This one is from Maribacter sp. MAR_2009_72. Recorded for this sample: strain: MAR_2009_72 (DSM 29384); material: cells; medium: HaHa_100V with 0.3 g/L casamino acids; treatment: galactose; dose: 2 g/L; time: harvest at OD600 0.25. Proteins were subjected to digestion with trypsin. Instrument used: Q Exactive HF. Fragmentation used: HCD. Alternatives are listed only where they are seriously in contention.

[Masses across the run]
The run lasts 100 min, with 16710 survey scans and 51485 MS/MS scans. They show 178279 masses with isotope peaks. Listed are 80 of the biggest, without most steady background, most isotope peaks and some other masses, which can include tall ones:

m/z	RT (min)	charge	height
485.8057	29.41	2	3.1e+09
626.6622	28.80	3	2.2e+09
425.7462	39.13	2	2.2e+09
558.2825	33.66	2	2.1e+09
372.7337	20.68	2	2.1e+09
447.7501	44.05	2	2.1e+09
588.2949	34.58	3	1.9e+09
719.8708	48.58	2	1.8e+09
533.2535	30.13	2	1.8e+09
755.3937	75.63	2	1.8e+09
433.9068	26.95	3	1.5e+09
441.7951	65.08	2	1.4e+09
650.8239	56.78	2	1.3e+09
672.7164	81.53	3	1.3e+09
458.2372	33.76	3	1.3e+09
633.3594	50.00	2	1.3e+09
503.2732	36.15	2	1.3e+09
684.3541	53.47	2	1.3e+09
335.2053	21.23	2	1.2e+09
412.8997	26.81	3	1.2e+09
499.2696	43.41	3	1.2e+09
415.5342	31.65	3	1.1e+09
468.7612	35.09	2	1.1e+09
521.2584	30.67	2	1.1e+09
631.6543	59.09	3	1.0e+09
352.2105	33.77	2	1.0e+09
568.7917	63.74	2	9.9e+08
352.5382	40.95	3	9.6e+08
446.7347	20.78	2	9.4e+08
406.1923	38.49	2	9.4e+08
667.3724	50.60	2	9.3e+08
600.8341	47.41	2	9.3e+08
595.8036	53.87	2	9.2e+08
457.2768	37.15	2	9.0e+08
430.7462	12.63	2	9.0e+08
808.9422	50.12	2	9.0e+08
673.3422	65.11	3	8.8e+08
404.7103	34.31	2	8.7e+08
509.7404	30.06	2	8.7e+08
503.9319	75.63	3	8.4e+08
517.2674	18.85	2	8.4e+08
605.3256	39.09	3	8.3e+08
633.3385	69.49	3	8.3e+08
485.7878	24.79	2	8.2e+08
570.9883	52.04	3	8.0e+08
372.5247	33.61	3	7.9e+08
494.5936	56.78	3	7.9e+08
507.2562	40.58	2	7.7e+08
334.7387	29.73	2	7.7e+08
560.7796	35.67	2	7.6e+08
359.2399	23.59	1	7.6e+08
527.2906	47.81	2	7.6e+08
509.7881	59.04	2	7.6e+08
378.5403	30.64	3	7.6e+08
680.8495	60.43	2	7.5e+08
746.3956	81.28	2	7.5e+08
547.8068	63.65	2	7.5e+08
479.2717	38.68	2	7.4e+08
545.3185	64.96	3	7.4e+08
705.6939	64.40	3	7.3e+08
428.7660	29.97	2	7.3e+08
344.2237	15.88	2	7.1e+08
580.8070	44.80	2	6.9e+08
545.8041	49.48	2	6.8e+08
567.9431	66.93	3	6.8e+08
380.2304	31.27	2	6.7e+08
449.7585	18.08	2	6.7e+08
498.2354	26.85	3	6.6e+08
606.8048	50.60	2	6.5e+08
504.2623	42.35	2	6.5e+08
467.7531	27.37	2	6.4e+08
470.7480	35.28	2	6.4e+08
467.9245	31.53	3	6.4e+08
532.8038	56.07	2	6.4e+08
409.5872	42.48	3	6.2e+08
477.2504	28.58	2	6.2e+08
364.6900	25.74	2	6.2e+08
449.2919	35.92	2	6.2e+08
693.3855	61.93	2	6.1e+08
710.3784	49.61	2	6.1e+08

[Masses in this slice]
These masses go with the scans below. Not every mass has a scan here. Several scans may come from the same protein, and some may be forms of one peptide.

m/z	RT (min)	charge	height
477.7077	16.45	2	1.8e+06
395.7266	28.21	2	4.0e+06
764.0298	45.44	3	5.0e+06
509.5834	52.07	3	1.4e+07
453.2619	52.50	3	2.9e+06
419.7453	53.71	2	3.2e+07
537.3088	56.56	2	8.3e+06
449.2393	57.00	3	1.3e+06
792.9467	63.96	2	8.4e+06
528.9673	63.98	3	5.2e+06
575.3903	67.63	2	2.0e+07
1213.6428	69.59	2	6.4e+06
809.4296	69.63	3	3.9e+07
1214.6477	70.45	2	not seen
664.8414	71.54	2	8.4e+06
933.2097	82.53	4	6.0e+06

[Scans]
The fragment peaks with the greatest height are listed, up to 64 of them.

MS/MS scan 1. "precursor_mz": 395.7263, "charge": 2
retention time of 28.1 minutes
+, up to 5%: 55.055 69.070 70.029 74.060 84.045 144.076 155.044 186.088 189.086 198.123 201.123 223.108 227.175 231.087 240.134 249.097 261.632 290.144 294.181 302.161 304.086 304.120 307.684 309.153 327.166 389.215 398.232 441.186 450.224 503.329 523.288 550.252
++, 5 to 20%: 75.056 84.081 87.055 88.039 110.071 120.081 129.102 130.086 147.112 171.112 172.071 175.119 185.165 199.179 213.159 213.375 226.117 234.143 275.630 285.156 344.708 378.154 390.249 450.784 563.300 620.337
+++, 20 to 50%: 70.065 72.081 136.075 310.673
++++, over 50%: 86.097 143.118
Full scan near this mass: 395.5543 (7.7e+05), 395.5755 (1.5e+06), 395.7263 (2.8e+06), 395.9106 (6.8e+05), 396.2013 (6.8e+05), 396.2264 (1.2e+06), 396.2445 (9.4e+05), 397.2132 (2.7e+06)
Fragment ions: 70.065 (imm. P); 74.060 (imm. T); 84.045 (imm. Q-NH3); 84.081 (imm. K-NH3); 86.097 (imm. L/I); 120.081 (imm. F); 129.102 (y1-H2O); 130.086 (y1-NH3); 143.118 (a2); 147.112 (y1); 171.112 (b2); 198.123 (int. PQ-CO); 226.117 (int. PQ); 294.181 (y2); 302.161 (y5-NH3^2); 309.153 (int. PQT-H2O); 310.673 (y5^2); 327.166 (int. PQT); 523.288 (y4); 620.337 (y5)
Putative peptide: GIPQTFK
Posterior probability: 0.30
Protein: Glycosyl transferase family 2 (SAMN05192540_2263, A0A1H4PGT7, Maribacter dokdonensis), if the peptide is right

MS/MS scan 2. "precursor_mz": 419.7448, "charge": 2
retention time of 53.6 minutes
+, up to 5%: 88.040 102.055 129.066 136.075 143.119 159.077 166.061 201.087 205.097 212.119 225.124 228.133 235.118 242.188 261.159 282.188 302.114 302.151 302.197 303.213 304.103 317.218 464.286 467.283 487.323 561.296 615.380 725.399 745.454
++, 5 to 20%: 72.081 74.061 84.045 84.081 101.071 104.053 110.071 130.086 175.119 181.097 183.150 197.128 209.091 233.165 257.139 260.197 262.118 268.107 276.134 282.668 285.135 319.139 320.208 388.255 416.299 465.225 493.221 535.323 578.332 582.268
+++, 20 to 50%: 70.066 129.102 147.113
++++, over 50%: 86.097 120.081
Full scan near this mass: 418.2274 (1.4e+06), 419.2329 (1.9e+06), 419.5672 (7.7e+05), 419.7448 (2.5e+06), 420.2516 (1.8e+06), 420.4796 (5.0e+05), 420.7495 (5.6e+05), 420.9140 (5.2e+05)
Fragment ions: 84.081 (imm. K-NH3); 86.097 (imm. L/I); 120.081 (imm. F); 129.102 (y1-H2O); 130.086 (y1-NH3); 147.113 (y1); 205.097 (int. FG); 233.165 (a2); 242.188 (y2-H2O); 260.197 (y2); 261.159 (b2); 262.118 (int. FN); 317.218 (y3); 319.139 (int. NFG); 464.286 (y4); 578.332 (y5); 725.399 (y6)
Putative peptide: LFNFGIK
Posterior probability: 0.95
Next best: LFNFGLK 0.05
The I/L forms fit the peaks equally well.
Protein: Glycosyl transferase family 2 (SAMN05192540_2263, A0A1H4PGT7, Maribacter dokdonensis)

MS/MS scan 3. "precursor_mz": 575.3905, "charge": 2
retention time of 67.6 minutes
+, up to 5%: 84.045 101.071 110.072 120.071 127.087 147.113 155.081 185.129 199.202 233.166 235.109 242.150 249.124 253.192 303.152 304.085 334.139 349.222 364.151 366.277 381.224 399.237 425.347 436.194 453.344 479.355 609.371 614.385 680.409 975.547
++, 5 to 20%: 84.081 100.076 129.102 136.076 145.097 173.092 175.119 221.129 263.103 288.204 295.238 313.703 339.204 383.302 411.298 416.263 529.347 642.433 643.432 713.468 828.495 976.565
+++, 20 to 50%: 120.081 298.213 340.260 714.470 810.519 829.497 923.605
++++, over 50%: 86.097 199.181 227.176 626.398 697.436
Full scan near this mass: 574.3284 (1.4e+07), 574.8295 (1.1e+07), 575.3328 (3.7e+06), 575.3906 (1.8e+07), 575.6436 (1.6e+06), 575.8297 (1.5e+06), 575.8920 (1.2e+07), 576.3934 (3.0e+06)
Fragment ions: 84.045 (imm. Q-NH3); 86.097 (imm. L/I); 101.071 (imm. Q); 175.119 (y1); 185.129 (int. LA); 199.181 (a2); 227.176 (b2); 242.150 (int. IQ); 288.204 (y2); 298.213 (int. LLA); 313.703 (y5^2); 339.204 (int. PIQ); 340.260 (b3); 349.222 (y6^2); 399.237 (y3-NH3); 411.298 (int. LLLA); 416.263 (y3); 425.347 (a4); 453.344 (b4); 529.347 (y4); 609.371 (y5-NH3); 626.398 (y5); 680.409 (y6-NH3); 697.436 (y6); 810.519 (y7); 923.605 (y8)
Putative peptide: LLLLAPIQIR
Posterior probability: 0.99

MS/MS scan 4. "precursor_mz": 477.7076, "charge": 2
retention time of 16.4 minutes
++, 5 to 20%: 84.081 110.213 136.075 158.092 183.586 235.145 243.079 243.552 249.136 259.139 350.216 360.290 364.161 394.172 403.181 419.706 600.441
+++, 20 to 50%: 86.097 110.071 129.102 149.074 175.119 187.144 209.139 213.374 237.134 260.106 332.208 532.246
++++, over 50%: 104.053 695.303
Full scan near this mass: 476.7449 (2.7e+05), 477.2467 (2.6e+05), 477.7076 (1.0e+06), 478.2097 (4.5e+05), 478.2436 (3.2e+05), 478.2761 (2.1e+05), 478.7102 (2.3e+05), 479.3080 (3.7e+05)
Fragment ions: 104.053 (imm. M); 136.075 (imm. Y); 158.092 (y1-NH3); 175.119 (y1); 243.079 (b2-NH3); 260.106 (b2); 403.181 (y7-H2O^2); 532.246 (y5); 695.303 (y6)
Putative peptide: MQYGGQDR
Posterior probability: 0.70
Protein: Glycosyl transferase family 2 (SAMN05192540_2263, A0A1H4PGT7, Maribacter dokdonensis), if the peptide is right

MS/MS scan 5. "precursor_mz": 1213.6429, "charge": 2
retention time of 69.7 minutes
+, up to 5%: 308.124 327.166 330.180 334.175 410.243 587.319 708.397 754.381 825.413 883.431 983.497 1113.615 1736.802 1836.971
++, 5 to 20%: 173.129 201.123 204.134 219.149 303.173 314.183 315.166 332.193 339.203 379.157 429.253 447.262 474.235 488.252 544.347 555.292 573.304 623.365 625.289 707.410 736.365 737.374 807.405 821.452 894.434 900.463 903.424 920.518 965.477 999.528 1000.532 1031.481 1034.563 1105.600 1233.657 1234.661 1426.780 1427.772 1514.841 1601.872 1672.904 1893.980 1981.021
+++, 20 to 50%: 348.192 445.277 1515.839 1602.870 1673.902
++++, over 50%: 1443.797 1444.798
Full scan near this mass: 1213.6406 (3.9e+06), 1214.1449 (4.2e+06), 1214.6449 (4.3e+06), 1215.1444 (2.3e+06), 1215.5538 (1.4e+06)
Fragment ions: 173.129 (a2); 201.123 (b2); 204.134 (y2); 308.124 (int. SGY); 314.183 (y3-H2O); 315.166 (y3-NH3); 327.166 (int. ASAP); 330.180 (b3-H2O); 332.193 (y3); 334.175 (int. FVS); 339.203 (int. PLQ); 348.192 (b3); 410.243 (int. APLQ); 429.253 (b4-H2O); 445.277 (y4); 447.262 (b4); 544.347 (y5); 573.304 (b6-H2O); 707.410 (y6); 736.365 (b7-H2O); 754.381 (b7); 807.405 (b8-H2O); 821.452 (y7); 825.413 (b8); 894.434 (b9-H2O); 920.518 (y8); 965.477 (b10-H2O); 1034.563 (y9); 1105.600 (y10); 1233.657 (y11); 1234.661 (y11 isotope); 1426.780 (y13-NH3); 1427.772 (y13-NH3 isotope); 1443.797 (y13); 1444.798 (y13 isotope); 1514.841 (y14); 1515.839 (y14 isotope); 1601.872 (y15); 1672.904 (y16)
Putative peptide: SIFVSGYASAPLQANVNYVLQGK
Posterior probability: 0.99

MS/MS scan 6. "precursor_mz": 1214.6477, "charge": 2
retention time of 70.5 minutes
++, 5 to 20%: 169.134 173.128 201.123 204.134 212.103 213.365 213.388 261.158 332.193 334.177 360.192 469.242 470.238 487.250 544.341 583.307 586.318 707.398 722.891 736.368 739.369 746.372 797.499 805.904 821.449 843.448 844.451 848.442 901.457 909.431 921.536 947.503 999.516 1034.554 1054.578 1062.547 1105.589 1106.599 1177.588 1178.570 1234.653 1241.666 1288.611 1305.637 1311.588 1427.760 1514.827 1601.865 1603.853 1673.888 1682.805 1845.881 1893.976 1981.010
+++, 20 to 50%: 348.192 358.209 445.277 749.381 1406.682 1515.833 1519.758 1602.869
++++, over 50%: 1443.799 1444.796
Fragment ions: 173.128 (a2); 201.123 (b2); 204.134 (y2); 261.158 (int. IF); 332.193 (y3); 334.177 (int. FVS); 348.192 (b3); 445.277 (y4); 544.341 (y5); 707.398 (y6); 722.891 (y13^2); 736.368 (b7-H2O); 821.449 (y7); 947.503 (y18^2); 1034.554 (y9); 1105.589 (y10); 1106.599 (y10 isotope); 1234.653 (y11); 1305.637 (b13-NH3); 1427.760 (y13-NH3); 1444.796 (y13); 1515.833 (y14); 1602.869 (y15); 1673.888 (y16); 1893.976 (y18); 1981.010 (y19)
Putative peptide: SIFVSGYASAPLQ[Deamidated]ANVNYVLQGK at M+1
Posterior probability: 0.80
Next best: SIFVSGYASAPLQAN[Deamidated]VNYVLQGK at M+1 0.05

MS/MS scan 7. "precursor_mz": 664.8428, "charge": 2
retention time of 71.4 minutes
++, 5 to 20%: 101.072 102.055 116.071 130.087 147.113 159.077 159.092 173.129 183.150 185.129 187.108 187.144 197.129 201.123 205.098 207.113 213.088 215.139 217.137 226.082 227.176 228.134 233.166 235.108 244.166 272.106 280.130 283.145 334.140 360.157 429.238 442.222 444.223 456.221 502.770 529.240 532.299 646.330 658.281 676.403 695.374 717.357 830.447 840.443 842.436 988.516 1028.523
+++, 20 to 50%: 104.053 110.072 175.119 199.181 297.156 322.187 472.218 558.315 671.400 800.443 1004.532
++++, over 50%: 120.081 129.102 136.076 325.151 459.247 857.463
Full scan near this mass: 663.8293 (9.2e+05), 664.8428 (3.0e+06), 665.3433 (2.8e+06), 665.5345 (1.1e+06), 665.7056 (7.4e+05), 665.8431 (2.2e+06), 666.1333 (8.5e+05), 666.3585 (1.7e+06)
Fragment ions: 101.072 (imm. Q); 102.055 (imm. E); 110.072 (imm. H); 120.081 (imm. F); 175.119 (y1); 205.098 (int. FG); 226.082 (b2); 297.156 (a3); 322.187 (y2); 325.151 (b3); 334.140 (int. FGE); 429.238 (y7^2); 442.222 (y3-NH3); 444.223 (a4); 459.247 (y3); 472.218 (b4); 502.770 (y8^2); 529.240 (b5); 558.315 (y4); 658.281 (b6); 671.400 (y5); 800.443 (y6); 840.443 (y7-NH3); 857.463 (y7); 1004.532 (y8)
Putative peptide: [Gln->pyro-Glu]-QNVFGELVHFR
Posterior probability: 0.99
Protein: Glycosyl hydrolase (CJ263_03230, A0A223V1S6, Maribacter cobaltidurans)

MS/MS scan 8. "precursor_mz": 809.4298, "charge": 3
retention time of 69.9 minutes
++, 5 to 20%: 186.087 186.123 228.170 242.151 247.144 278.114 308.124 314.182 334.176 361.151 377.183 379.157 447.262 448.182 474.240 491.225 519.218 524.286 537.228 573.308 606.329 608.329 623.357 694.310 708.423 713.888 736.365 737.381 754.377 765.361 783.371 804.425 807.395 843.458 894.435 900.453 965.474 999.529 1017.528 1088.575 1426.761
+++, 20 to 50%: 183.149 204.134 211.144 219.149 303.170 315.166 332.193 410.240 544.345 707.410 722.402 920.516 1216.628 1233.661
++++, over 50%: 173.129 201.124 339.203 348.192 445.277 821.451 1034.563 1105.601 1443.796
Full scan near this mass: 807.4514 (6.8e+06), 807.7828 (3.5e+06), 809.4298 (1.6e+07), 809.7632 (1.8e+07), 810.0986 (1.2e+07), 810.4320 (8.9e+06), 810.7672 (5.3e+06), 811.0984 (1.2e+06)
The same neutral mass as scan 5, in a different charge state and at about the same time. Shared peaks include that scan's y5, y6, y7, y8, y9, y10, y11 and y13.
Fragment ions: 173.129 (a2); 183.149 (int. PL-CO); 186.087 (int. AN); 186.123 (y2-H2O); 201.124 (b2); 204.134 (y2); 211.144 (int. PL); 219.149 (int. FV-CO); 242.151 (int. LQ); 247.144 (int. FV); 278.114 (int. NY); 308.124 (int. SGY); 314.182 (y3-H2O); 315.166 (y3-NH3); 332.193 (y3); 334.176 (int. FVS); 339.203 (int. PLQ); 348.192 (b3); 377.183 (int. VNY); 410.240 (int. APLQ); 445.277 (y4); 447.262 (b4); 491.225 (int. NVNY); 524.286 (int. PLQAN); 544.345 (y5); 573.308 (b6-H2O); 707.410 (y6); 713.888 (y13-NH3^2); 722.402 (y13^2); 736.365 (b7-H2O); 754.377 (b7); 804.425 (y7-NH3); 821.451 (y7); 894.435 (b9-H2O); 920.516 (y8); 965.474 (b10-H2O); 1017.528 (y9-NH3); 1034.563 (y9); 1088.575 (y10-NH3); 1105.601 (y10); 1216.628 (y11-NH3); 1233.661 (y11); 1426.761 (y13-NH3); 1443.796 (y13)
Putative peptide: SIFVSGYASAPLQANVNYVLQGK
Posterior probability: 0.99

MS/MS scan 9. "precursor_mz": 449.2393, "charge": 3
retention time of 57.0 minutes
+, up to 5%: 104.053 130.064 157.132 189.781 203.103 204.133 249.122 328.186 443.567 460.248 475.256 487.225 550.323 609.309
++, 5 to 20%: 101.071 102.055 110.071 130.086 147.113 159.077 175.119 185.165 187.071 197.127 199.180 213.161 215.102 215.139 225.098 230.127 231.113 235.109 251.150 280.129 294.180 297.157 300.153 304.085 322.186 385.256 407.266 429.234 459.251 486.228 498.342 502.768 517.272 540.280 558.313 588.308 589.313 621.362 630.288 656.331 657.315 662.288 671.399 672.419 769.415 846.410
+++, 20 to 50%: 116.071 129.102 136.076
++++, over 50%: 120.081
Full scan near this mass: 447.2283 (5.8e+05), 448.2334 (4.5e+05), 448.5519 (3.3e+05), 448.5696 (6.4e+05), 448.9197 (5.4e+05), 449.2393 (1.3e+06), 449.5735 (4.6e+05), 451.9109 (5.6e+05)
Against scan 7, this peptide measures about 17.03 Da heavier. The peaks in common include scan 7's y1, y2, y4, y5, y7^2 and y8^2.
Fragment ions: 101.071 (a1); 102.055 (imm. E); 110.071 (imm. H); 120.081 (imm. F); 175.119 (y1); 225.098 (b2-H2O); 230.127 (y3^2); 300.153 (int. GEL); 322.186 (y2); 429.234 (y7^2); 443.567 (prec-NH3^3); 502.768 (y8^2); 558.313 (y4); 671.399 (y5)
Putative peptide: QNVFGELVHFR
Posterior probability: 0.99
Protein: Glycosyl hydrolase (CJ263_03230, A0A223V1S6, Maribacter cobaltidurans)

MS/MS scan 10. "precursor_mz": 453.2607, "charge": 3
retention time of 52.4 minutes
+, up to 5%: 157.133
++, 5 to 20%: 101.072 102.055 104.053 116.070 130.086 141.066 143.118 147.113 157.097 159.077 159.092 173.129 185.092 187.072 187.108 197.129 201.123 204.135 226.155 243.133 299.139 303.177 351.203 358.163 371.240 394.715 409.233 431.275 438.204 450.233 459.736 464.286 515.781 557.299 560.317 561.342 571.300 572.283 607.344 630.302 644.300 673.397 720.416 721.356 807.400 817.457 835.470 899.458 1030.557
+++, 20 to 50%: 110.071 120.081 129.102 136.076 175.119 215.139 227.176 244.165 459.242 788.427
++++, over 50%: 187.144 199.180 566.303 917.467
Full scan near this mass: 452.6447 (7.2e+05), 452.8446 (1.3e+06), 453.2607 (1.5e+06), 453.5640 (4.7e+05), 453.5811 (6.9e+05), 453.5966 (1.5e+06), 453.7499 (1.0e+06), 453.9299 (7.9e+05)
Fragment ions: 101.072 (imm. Q); 102.055 (imm. E); 175.119 (y1); 187.144 (int. IT-CO); 197.129 (int. IT-H2O); 199.180 (a2); 215.139 (int. IT); 227.176 (b2); 243.133 (int. LE); 303.177 (y2); 358.163 (int. LED); 394.715 (y6^2); 431.275 (y3); 450.233 (y7-H2O^2); 459.242 (y7^2); 515.781 (y8^2); 557.299 (y9-H2O^2); 560.317 (y4); 566.303 (y9^2); 673.397 (y5); 788.427 (y6); 899.458 (y7-H2O); 917.467 (y7); 1030.557 (y8)
Putative peptide: LITLEDIEKQR
Posterior probability: 0.99
Protein: Glycosyl transferase family 2 (SAMN05192540_2263, A0A1H4PGT7, Maribacter dokdonensis)

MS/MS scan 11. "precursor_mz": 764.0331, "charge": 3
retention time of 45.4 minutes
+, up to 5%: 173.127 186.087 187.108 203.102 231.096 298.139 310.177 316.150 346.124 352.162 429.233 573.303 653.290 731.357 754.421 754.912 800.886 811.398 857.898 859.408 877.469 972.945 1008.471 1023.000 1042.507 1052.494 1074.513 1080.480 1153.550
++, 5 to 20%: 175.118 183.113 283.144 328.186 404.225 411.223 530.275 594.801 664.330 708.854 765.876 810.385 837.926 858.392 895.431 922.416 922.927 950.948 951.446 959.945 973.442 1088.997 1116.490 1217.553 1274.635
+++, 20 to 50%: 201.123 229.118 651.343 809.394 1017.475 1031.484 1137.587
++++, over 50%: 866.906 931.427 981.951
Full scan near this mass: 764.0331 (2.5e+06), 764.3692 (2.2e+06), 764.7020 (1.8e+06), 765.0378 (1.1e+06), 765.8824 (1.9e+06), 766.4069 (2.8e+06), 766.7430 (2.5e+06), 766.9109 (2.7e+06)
Fragment ions: 175.118 (y1); 201.123 (a2); 203.102 (int. TE-CO); 229.118 (b2); 231.096 (int. TE); 298.139 (int. DVT-H2O); 310.177 (b3-H2O); 316.150 (int. DVT); 328.186 (b3); 346.124 (int. TED); 404.225 (y3); 411.223 (b4-H2O); 429.233 (b4); 530.275 (y8^2); 594.801 (y9^2); 651.343 (y10^2); 708.854 (y11^2); 765.876 (y12^2); 800.886 (y13-NH3^2); 809.394 (y13^2); 857.898 (y14-H2O^2); 858.392 (y14-NH3^2); 866.906 (y14^2); 922.416 (y15-H2O^2); 931.427 (y15^2); 972.945 (y16-H2O^2); 973.442 (y16-NH3^2); 981.951 (y16^2); 1031.484 (y17^2); 1080.480 (y18-NH3^2); 1088.997 (y18^2)
Putative peptide: LDVTEDSNDLEQERLETQR
Posterior probability: 0.99

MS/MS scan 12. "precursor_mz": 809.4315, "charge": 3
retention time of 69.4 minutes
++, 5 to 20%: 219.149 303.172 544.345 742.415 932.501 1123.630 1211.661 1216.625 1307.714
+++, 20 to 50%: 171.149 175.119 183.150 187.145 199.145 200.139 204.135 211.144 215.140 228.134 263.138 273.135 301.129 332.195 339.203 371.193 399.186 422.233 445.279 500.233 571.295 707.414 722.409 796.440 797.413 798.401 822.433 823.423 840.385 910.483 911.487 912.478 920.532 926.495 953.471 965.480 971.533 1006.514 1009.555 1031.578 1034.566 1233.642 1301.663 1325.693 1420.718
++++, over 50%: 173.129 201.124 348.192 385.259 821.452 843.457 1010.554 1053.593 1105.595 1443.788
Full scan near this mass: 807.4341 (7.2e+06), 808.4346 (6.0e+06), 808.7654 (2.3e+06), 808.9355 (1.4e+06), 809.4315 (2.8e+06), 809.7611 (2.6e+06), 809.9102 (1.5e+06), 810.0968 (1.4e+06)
The same neutral mass as scan 5, at another charge and at about the same time. The peaks in common include scan 5's y5, y6, y7, y8, y9, y10, y11 and y13.
Fragment ions: 173.129 (a2); 201.124 (b2); 204.135 (y2); 332.195 (y3); 339.203 (int. PLQ); 348.192 (b3); 445.279 (y4); 544.345 (y5); 707.414 (y6); 722.409 (y13^2); 821.452 (y7); 920.532 (y8); 965.480 (b10-H2O); 1034.566 (y9); 1105.595 (y10); 1216.625 (y11-NH3); 1233.642 (y11); 1443.788 (y13)
Putative peptide: SIFVSGYASAPLQANVNYVLQGK
Posterior probability: 0.99

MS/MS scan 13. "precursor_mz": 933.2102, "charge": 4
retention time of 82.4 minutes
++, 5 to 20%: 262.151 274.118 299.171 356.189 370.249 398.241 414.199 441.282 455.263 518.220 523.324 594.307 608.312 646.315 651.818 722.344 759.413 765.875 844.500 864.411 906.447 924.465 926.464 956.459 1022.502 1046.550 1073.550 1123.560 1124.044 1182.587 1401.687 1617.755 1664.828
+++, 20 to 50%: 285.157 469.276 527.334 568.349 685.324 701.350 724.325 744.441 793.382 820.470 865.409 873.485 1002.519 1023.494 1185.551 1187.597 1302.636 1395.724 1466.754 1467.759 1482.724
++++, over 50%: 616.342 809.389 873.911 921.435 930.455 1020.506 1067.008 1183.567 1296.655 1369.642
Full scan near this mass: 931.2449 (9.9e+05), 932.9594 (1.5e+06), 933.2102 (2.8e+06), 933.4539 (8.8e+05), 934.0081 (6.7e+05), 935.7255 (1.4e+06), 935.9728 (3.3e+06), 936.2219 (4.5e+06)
Fragment ions: 262.151 (y2); 274.118 (int. SW); 299.171 (b3); 414.199 (b4); 594.307 (y11^2); 616.342 (y6); 651.818 (y12^2); 685.324 (b12^2); 701.350 (y13^2); 724.325 (b6); 744.441 (y7); 765.875 (y14^2); 809.389 (y15^2); 865.409 (y16-NH3^2); 873.485 (y8); 873.911 (y16^2); 921.435 (y17-H2O^2); 926.464 (b16-NH3^2); 930.455 (y17^2); 1002.519 (y9); 1020.506 (b9); 1023.494 (y18^2); 1067.008 (y19^2); 1073.550 (y10); 1123.560 (y20^2); 1183.567 (b10); 1187.597 (y11); 1302.636 (y12); 1369.642 (b12); 1401.687 (y13); 1482.724 (b13); 1617.755 (y15); 1664.828 (b15-H2O)
Putative peptide: AINDYFKPAYADLLSWLESEVDNAEEKPTGVSR at M+2
Posterior probability: 0.99

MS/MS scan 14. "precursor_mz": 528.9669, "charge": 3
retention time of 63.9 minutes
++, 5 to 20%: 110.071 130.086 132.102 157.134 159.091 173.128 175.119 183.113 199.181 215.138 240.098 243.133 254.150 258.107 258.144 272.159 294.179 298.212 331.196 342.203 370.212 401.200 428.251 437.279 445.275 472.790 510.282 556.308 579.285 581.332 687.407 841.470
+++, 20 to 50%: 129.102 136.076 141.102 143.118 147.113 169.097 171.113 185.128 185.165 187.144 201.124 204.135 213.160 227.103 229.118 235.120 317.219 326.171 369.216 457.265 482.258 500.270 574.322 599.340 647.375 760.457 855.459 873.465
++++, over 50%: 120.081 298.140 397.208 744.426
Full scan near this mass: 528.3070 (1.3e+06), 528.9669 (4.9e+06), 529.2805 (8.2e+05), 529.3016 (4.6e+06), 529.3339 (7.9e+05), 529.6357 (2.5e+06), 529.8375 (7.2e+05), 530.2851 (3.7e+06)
Fragment ions: 129.102 (y1-H2O); 130.086 (y1-NH3); 147.113 (y1); 185.165 (a2); 204.135 (y2); 213.160 (b2); 254.150 (int. TGI-H2O); 258.144 (int. VTG); 272.159 (int. TGI); 317.219 (y3); 342.203 (b3); 401.200 (int. TGIE); 428.251 (y4-NH3); 445.275 (y4); 556.308 (y5-H2O); 574.322 (y5); 581.332 (b6-H2O); 599.340 (b6); 687.407 (y6); 744.426 (y7); 841.470 (b8); 855.459 (y8-H2O); 873.465 (y8)
Putative peptide: IVEVTGIEGLEQLGK
Posterior probability: 0.99

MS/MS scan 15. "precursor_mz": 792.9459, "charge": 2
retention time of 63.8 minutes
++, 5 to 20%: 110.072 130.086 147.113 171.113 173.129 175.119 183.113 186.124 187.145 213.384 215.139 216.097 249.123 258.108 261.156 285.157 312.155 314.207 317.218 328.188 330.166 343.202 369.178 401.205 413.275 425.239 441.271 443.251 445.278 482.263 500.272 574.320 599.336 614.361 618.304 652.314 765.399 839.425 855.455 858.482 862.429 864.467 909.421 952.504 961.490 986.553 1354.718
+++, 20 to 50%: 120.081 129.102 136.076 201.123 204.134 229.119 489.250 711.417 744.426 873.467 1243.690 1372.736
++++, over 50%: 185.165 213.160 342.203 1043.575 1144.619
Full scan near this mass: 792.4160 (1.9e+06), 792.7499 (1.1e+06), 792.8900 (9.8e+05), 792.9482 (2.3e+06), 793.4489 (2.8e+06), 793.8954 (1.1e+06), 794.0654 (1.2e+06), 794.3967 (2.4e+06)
The same neutral mass as scan 14, at another charge and at about the same time. The peaks in common include scan 14's b6, y1, y2, y3, y4, y5, y7 and y8.
Fragment ions: 129.102 (y1-H2O); 130.086 (y1-NH3); 147.113 (y1); 171.113 (int. GI); 173.129 (int. VT-CO); 183.113 (int. VT-H2O); 185.165 (a2); 186.124 (y2-H2O); 201.123 (int. VT); 204.134 (y2); 213.160 (b2); 229.119 (int. VE); 258.108 (int. EQ); 312.155 (int. EVT-H2O); 314.207 (a3); 317.218 (y3); 328.188 (int. VEV); 330.166 (int. EVT); 342.203 (b3); 401.205 (int. TGIE); 413.275 (a4); 441.271 (b4); 445.278 (y4); 574.320 (y5); 599.336 (b6); 744.426 (y7); 855.455 (y8-H2O); 873.467 (y8); 986.553 (y9); 1043.575 (y10); 1144.619 (y11); 1243.690 (y12); 1354.718 (y13-H2O); 1372.736 (y13)
Putative peptide: IVEVTGIEGLEQLGK
Posterior probability: 0.99

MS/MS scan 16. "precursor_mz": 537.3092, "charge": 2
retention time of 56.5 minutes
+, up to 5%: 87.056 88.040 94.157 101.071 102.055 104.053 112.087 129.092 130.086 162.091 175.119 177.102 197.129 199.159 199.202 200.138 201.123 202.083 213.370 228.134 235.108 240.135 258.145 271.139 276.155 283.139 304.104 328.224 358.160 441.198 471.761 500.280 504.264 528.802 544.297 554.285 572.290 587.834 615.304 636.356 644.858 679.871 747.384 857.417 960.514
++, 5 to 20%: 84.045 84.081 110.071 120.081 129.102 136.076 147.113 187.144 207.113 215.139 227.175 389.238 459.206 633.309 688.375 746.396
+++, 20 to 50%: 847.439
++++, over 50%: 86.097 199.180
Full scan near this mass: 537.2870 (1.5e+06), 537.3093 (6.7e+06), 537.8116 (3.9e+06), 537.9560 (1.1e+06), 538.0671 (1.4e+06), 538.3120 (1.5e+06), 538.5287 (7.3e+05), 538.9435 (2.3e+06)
Compared with scan 10, this peptide measures about 284.16 Da lighter. The peaks in common include scan 10's b2. Moved by the same mass: scan 10's y4 to 276.155 (y2 here), y5 to 389.238 (y3 here), y6 to 504.264 (y4 here), y7 to 633.309 (y5 here), y8 to 746.396 (y6 here).
Fragment ions: 84.045 (imm. E-H2O); 84.081 (imm. K-NH3); 86.097 (imm. L/I); 88.040 (imm. D); 102.055 (imm. E); 129.102 (y1-H2O); 130.086 (y1-NH3); 147.113 (y1); 187.144 (int. IT-CO); 197.129 (int. IT-H2O); 199.180 (a2); 215.139 (int. IT); 227.175 (b2); 258.145 (y2-H2O); 276.155 (y2); 328.224 (b3); 358.160 (int. LED); 389.238 (y3); 459.206 (int. TLED); 471.761 (y8-H2O^2); 504.264 (y4); 528.802 (prec-NH3^2); 615.304 (y5-H2O); 633.309 (y5); 746.396 (y6); 847.439 (y7); 960.514 (y8)
Putative peptide: LITLEDIEK
Posterior probability: 0.99
Protein: Glycosyl transferase family 2 (SAMN05192540_2263, A0A1H4PGT7, Maribacter dokdonensis)

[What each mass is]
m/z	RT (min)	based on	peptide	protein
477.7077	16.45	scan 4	MQYGGQDR (uncertain)	Glycosyl transferase family 2 (A0A1H4PGT7), if the peptide is right
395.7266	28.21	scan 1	GIPQTFK (only a guess)	Glycosyl transferase family 2 (A0A1H4PGT7), if the peptide is right
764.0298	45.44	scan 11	LDVTEDSNDLEQERLETQR	-
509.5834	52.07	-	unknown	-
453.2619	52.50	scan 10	LITLEDIEKQR	Glycosyl transferase family 2 (A0A1H4PGT7)
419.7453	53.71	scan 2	LFNFGIK	Glycosyl transferase family 2 (A0A1H4PGT7)
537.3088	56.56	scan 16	LITLEDIEK	Glycosyl transferase family 2 (A0A1H4PGT7)
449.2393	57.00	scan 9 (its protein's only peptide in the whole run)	QNVFGELVHFR	Glycosyl hydrolase (A0A223V1S6) (rests on one peptide)
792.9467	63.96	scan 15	IVEVTGIEGLEQLGK	-
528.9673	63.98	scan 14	IVEVTGIEGLEQLGK	-
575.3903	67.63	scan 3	LLLLAPIQIR	-
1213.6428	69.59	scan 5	SIFVSGYASAPLQANVNYVLQGK	-
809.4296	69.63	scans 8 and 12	SIFVSGYASAPLQANVNYVLQGK	-
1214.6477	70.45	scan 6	SIFVSGYASAPLQ[Deamidated]ANVNYVLQGK at M+1 (uncertain)	-
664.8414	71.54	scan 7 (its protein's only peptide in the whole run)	[Gln->pyro-Glu]-QNVFGELVHFR	Glycosyl hydrolase (A0A223V1S6) (rests on one peptide)
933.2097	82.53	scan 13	AINDYFKPAYADLLSWLESEVDNAEEKPTGVSR at M+2	-

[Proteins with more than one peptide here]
- Scans 2, 10 and 16: 3 peptides of Glycosyl transferase family 2 (SAMN05192540_2263, A0A1H4PGT7, Maribacter dokdonensis). These scans cover residues 131-141 and 217-223 of its 272 residues. Scans 1 and 4 may belong here too.